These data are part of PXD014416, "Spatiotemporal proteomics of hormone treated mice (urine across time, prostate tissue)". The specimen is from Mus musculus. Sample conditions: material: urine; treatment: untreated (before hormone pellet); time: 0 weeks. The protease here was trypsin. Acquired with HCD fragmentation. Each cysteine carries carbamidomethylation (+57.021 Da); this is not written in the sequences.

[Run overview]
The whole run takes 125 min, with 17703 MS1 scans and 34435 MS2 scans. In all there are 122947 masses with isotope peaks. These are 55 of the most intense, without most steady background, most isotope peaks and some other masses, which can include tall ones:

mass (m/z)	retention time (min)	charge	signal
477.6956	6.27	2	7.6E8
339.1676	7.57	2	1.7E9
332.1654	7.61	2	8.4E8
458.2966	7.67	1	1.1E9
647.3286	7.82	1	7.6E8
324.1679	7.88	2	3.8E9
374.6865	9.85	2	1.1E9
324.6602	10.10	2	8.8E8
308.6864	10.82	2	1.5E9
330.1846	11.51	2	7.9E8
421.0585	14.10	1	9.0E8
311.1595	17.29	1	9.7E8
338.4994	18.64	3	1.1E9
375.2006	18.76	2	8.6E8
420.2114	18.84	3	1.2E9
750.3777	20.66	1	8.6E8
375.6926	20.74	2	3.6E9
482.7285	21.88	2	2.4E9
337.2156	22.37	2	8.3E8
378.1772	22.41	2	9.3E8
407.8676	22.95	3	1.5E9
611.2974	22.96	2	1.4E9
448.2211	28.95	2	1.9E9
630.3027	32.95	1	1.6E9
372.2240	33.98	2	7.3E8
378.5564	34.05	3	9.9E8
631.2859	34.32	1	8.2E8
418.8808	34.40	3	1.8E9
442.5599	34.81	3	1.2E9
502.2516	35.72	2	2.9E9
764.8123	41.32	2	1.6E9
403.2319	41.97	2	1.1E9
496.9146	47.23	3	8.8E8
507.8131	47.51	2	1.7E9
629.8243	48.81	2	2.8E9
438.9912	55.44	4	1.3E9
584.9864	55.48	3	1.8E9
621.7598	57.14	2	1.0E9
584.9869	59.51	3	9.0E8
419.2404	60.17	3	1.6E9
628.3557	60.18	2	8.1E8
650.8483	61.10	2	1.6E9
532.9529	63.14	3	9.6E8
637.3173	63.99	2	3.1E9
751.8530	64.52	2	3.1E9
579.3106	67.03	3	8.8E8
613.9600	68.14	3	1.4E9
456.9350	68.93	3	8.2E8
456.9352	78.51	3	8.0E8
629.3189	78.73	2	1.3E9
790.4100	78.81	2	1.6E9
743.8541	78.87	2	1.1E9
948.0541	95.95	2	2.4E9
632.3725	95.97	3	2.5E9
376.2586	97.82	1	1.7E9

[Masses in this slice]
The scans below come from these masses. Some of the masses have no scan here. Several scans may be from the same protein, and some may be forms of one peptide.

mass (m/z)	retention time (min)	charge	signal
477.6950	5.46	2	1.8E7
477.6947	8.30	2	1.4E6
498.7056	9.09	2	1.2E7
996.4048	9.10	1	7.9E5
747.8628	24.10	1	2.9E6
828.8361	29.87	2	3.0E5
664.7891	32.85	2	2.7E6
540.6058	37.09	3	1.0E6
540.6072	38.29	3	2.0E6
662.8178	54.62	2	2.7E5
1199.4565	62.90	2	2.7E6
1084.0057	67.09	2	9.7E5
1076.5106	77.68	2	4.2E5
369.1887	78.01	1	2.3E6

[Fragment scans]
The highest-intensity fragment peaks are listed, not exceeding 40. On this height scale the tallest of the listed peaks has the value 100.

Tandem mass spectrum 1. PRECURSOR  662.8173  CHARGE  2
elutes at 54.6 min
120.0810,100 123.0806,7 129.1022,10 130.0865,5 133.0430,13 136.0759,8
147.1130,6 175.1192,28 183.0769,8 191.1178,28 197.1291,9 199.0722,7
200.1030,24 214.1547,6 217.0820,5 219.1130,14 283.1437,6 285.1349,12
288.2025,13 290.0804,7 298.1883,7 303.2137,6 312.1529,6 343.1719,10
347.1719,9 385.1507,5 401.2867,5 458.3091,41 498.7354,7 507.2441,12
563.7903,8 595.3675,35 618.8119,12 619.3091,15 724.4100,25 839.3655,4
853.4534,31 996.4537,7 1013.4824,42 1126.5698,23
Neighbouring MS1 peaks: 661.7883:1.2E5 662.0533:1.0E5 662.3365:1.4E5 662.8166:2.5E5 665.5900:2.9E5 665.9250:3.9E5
Call: CTDFQSANLLR [fairly confident]
Protein: Phospholipase A1 member A (Pla1a, Q8VI78)
Identified fragments: 175.12 = y1 | 288.20 = y2 | 401.29 = y3 | 133.04 = a1 | 120.08 = immonium F

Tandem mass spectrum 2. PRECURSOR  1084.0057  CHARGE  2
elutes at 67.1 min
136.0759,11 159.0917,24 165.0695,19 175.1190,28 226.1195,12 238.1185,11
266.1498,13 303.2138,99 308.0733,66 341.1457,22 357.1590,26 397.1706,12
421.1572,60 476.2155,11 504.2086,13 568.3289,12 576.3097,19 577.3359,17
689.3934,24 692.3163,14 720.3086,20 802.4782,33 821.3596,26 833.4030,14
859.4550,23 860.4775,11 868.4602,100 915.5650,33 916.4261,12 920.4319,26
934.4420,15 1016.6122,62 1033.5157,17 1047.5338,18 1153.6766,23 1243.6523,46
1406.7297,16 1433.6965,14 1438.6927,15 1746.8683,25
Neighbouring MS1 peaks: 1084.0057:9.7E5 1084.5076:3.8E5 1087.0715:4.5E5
Call: M[Oxidation]CLPQDYPILSGENADLSK [fairly confident]
Protein: Pro-epidermal growth factor (Egf, P01132)
Identified fragments: 833.40 = y8 | 920.43 = y9 | 1033.52 = y10 | 1243.65 = y12 | 1746.87 = y16 | 308.07 = b2 | 421.16 = b3 | 357.16 = b3-CH4SO | 341.15 = int PQD | 504.21 = int PQDY | 136.08 = immonium Y

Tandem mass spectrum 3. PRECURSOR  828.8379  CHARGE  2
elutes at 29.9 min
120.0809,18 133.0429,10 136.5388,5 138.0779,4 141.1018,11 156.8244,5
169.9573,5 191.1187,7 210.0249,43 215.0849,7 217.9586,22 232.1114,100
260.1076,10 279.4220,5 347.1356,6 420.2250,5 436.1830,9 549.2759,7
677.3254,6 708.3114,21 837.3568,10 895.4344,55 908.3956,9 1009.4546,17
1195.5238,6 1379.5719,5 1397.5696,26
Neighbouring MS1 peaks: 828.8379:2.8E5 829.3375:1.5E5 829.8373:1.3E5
Call: CVSDGETAECQCLK [confident]
Protein: Pro-epidermal growth factor (Egf, P01132)
Identified fragments: 420.23 = y3 | 708.31 = y5 | 837.36 = y6 | 908.40 = y7 | 1009.45 = y8 | 1195.52 = y10 | 1397.57 = y12 | 260.11 = b2 | 347.14 = b3 | 1379.57 = y12-H2O | 133.04 = a1 | 232.11 = a2

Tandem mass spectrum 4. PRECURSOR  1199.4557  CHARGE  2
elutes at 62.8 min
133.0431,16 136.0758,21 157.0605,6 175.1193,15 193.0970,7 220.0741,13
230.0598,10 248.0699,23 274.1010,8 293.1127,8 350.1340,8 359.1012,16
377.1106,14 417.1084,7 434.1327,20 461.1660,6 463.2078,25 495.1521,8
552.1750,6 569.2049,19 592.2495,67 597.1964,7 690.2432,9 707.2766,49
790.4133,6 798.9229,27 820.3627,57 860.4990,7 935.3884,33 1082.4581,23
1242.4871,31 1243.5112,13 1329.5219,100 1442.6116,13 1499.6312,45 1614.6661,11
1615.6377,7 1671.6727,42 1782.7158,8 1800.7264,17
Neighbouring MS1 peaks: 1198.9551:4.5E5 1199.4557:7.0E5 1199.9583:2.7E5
Call: CSEGYEGDGISCFDIDECQR at M+1 [confident]
Protein: Pro-epidermal growth factor (Egf, P01132)
Identified fragments: 175.12 = y1 | 463.21 = y3 | 592.25 = y4 | 707.28 = y5 | 820.36 = y6 | 935.39 = y7 | 1082.46 = y8 | 1242.49 = y9 | 1329.52 = y10 | 1442.61 = y11 | 1499.63 = y12 | 1614.67 = y13 | 1671.67 = y14 | 1800.73 = y15 | 248.07 = b2 | 377.11 = b3 | 434.13 = b4 | 597.20 = b5 | 690.24 = y5-NH3 | 1782.72 = y15-H2O | 230.06 = b2-H2O | 359.10 = b3-H2O | 133.04 = a1 | 220.07 = a2 | 569.20 = a5 | 274.10 = int SEG | 293.11 = int YE | 350.13 = int EGY | 136.08 = immonium Y

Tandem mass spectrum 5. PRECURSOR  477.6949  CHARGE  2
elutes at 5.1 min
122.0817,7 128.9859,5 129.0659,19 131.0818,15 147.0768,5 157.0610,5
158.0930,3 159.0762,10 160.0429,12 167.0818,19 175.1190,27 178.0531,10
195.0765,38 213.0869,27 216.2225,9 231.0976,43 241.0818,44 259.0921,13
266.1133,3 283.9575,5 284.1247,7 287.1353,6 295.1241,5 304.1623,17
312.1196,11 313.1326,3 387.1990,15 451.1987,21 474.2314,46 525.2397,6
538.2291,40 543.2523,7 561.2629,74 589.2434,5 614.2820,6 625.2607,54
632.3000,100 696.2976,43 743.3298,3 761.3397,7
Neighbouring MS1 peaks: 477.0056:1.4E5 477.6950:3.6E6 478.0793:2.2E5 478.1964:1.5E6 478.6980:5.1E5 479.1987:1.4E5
Call: EEASSM[Oxidation]ER [confident]
Protein: Major urinary protein 20 (Mup20, Q5FW60)
Identified fragments: 175.12 = y1 | 304.16 = y2 | 451.20 = y3 | 538.23 = y4 | 625.26 = y5 | 313.13 = y5++ | 696.30 = y6 | 259.09 = b2 | 158.09 = y1-NH3 | 287.14 = y2-NH3 | 387.20 = y3-CH4SO | 474.23 = y4-CH4SO | 561.26 = y5-CH4SO | 632.30 = y6-CH4SO | 761.34 = y7-CH4SO | 241.08 = b2-H2O | 312.12 = b3-H2O | 231.10 = a2 | 131.08 = int AS-CO | 159.08 = int AS

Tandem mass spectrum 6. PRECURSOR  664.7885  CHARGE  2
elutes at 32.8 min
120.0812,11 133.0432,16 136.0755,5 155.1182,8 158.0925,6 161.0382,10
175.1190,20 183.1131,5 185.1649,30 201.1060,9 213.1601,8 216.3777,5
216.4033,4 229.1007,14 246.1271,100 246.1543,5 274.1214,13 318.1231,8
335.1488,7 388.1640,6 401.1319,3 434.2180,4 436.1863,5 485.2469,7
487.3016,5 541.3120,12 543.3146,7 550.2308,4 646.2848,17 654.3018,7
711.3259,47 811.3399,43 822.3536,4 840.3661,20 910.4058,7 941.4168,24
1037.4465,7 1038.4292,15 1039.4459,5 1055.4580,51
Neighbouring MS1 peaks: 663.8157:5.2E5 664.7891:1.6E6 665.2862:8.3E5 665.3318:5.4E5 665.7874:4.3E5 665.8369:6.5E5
Call: CINTEGGYVCR [confident]
Protein: Pro-epidermal growth factor (Egf, P01132)
Identified fragments: 175.12 = y1 | 335.15 = y2 | 434.22 = y3 | 654.30 = y5 | 711.33 = y6 | 840.37 = y7 | 941.42 = y8 | 1055.46 = y9 | 274.12 = b2 | 388.16 = b3 | 158.09 = y1-NH3 | 318.12 = y2-NH3 | 822.35 = y7-H2O | 1037.45 = y9-H2O | 1038.43 = y9-NH3 | 133.04 = a1 | 246.13 = a2 | 136.08 = immonium Y

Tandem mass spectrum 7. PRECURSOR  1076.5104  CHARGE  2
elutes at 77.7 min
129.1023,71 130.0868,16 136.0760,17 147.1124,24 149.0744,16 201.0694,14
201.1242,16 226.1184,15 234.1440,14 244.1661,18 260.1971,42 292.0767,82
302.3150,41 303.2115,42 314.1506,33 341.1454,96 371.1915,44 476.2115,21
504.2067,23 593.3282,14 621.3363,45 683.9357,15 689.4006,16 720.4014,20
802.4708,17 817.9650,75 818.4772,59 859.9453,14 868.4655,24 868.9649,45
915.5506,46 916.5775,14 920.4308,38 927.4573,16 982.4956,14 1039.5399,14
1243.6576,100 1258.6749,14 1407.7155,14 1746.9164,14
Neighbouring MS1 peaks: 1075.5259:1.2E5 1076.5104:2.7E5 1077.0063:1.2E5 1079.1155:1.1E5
Call: MCLPQDYPILSGENADLSK at M+1 [fairly confident]
Protein: Pro-epidermal growth factor (Egf, P01132)
Identified fragments: 147.11 = y1 | 234.14 = y2 | 920.43 = y9 | 1243.66 = y12 | 292.08 = b2 | 129.10 = y1-H2O | 130.09 = y1-NH3 | 341.15 = int PQD | 504.21 = int PQDY | 136.08 = immonium Y

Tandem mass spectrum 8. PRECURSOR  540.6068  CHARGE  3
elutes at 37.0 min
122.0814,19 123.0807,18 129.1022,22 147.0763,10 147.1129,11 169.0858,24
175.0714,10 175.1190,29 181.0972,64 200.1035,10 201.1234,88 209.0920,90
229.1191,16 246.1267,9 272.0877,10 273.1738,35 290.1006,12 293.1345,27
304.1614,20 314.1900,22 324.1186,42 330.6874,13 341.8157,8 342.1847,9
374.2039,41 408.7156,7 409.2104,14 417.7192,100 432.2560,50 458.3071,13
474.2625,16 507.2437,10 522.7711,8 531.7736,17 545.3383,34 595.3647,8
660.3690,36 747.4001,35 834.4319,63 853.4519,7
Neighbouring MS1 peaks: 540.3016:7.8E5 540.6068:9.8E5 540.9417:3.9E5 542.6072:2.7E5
Call: EVDTLDISSIRDTR [fairly confident]
Protein: 1-phosphatidylinositol 4,5-bisphosphate phosphodiesterase beta-3 (Plcb3, P51432)
Identified fragments: 175.12 = y1 | 660.37 = y5 | 330.69 = y5++ | 747.40 = y6 | 374.20 = y6++ | 834.43 = y7 | 417.72 = y7++ | 474.26 = y8++ | 531.77 = y9++ | 408.72 = y7-H2O++ | 409.21 = y7-NH3++ | 522.77 = y9-H2O++ | 201.12 = a2

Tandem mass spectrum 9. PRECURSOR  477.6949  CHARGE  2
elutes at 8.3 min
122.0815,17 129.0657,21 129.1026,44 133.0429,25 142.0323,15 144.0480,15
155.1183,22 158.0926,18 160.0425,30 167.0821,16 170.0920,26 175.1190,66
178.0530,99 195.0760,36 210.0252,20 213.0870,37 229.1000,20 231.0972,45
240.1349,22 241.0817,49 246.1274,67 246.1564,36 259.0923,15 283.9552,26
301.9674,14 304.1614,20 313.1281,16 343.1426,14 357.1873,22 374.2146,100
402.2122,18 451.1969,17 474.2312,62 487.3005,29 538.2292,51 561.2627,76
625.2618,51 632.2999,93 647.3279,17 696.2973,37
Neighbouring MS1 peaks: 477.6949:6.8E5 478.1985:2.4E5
The same precursor as scan 5, but 3 min later. Shared peaks include scan 5's b2, y1, y2, y3, y4, y5 and y6.
Call: EEASSM[Oxidation]ER [confident]
Protein: Major urinary protein 20 (Mup20, Q5FW60)
Identified fragments: 175.12 = y1 | 304.16 = y2 | 451.20 = y3 | 538.23 = y4 | 625.26 = y5 | 696.30 = y6 | 259.09 = b2 | 158.09 = y1-NH3 | 474.23 = y4-CH4SO | 561.26 = y5-CH4SO | 632.30 = y6-CH4SO | 241.08 = b2-H2O | 231.10 = a2

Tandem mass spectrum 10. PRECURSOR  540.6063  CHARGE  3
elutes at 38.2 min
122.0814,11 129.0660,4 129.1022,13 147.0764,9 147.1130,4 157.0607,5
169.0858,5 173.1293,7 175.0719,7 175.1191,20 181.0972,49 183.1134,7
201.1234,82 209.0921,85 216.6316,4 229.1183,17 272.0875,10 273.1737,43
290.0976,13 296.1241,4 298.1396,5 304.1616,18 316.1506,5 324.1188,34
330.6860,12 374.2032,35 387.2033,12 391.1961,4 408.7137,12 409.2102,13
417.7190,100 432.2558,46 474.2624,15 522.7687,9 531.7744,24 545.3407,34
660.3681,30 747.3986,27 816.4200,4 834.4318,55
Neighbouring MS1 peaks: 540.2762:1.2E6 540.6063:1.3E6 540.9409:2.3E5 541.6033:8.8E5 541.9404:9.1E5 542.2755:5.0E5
Same precursor as scan 8. Shared peaks include scan 8's y5, y5++, y6, y6++, y7, y7++, y8++ and y9++.
Call: EVDTLDISSIRDTR [fairly confident]
Protein: 1-phosphatidylinositol 4,5-bisphosphate phosphodiesterase beta-3 (Plcb3, P51432)
Identified fragments: 175.12 = y1 | 391.20 = y3 | 660.37 = y5 | 330.69 = y5++ | 747.40 = y6 | 374.20 = y6++ | 834.43 = y7 | 417.72 = y7++ | 474.26 = y8++ | 531.77 = y9++ | 229.12 = b2 | 816.42 = y7-H2O | 408.71 = y7-H2O++ | 409.21 = y7-NH3++ | 522.77 = y9-H2O++ | 201.12 = a2 | 316.15 = a3

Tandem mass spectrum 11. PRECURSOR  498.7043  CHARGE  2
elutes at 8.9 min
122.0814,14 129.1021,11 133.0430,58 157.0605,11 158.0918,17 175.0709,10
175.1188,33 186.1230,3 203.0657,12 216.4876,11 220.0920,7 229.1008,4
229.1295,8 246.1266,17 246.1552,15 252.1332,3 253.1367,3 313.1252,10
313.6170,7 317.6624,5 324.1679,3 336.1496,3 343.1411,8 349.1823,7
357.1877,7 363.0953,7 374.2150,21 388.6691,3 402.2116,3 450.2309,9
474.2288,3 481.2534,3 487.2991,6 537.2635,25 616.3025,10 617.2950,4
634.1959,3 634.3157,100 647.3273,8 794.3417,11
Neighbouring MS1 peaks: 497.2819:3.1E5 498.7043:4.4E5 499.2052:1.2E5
Call: SDCPSTSSR [confident]
Protein: Pro-epidermal growth factor (Egf, P01132)
Identified fragments: 175.12 = y1 | 349.18 = y3 | 450.23 = y4 | 537.26 = y5 | 634.32 = y6 | 317.66 = y6++ | 794.34 = y7 | 203.07 = b2 | 363.10 = b3 | 158.09 = y1-NH3 | 616.30 = y6-H2O | 617.30 = y6-NH3 | 388.67 = y7-H2O++ | 175.07 = a2 | 133.04 = immonium C(cam)

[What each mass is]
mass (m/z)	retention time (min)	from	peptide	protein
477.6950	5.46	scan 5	EEASSM[Oxidation]ER	Mup20
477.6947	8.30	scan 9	EEASSM[Oxidation]ER	Mup20
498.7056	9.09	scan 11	SDCPSTSSR	Egf
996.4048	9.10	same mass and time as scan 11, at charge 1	SDCPSTSSR	Egf
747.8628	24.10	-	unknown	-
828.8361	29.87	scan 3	CVSDGETAECQCLK	Egf
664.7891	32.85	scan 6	CINTEGGYVCR	Egf
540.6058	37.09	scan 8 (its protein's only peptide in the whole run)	EVDTLDISSIRDTR	Plcb3 (rests on one peptide)
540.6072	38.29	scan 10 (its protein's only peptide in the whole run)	EVDTLDISSIRDTR	Plcb3 (rests on one peptide)
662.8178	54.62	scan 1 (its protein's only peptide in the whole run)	CTDFQSANLLR	Pla1a (rests on one peptide)
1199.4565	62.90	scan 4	CSEGYEGDGISCFDIDECQR at M+1	Egf
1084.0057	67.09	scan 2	M[Oxidation]CLPQDYPILSGENADLSK	Egf
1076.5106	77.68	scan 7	MCLPQDYPILSGENADLSK at M+1	Egf
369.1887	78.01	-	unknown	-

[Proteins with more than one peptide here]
- Scans 2, 3, 4, 6, 7 and 11: 5 peptides of Pro-epidermal growth factor (Egf, P01132). These scans cover residues 785-803, 853-866 and 886-925 of its 1217 residues.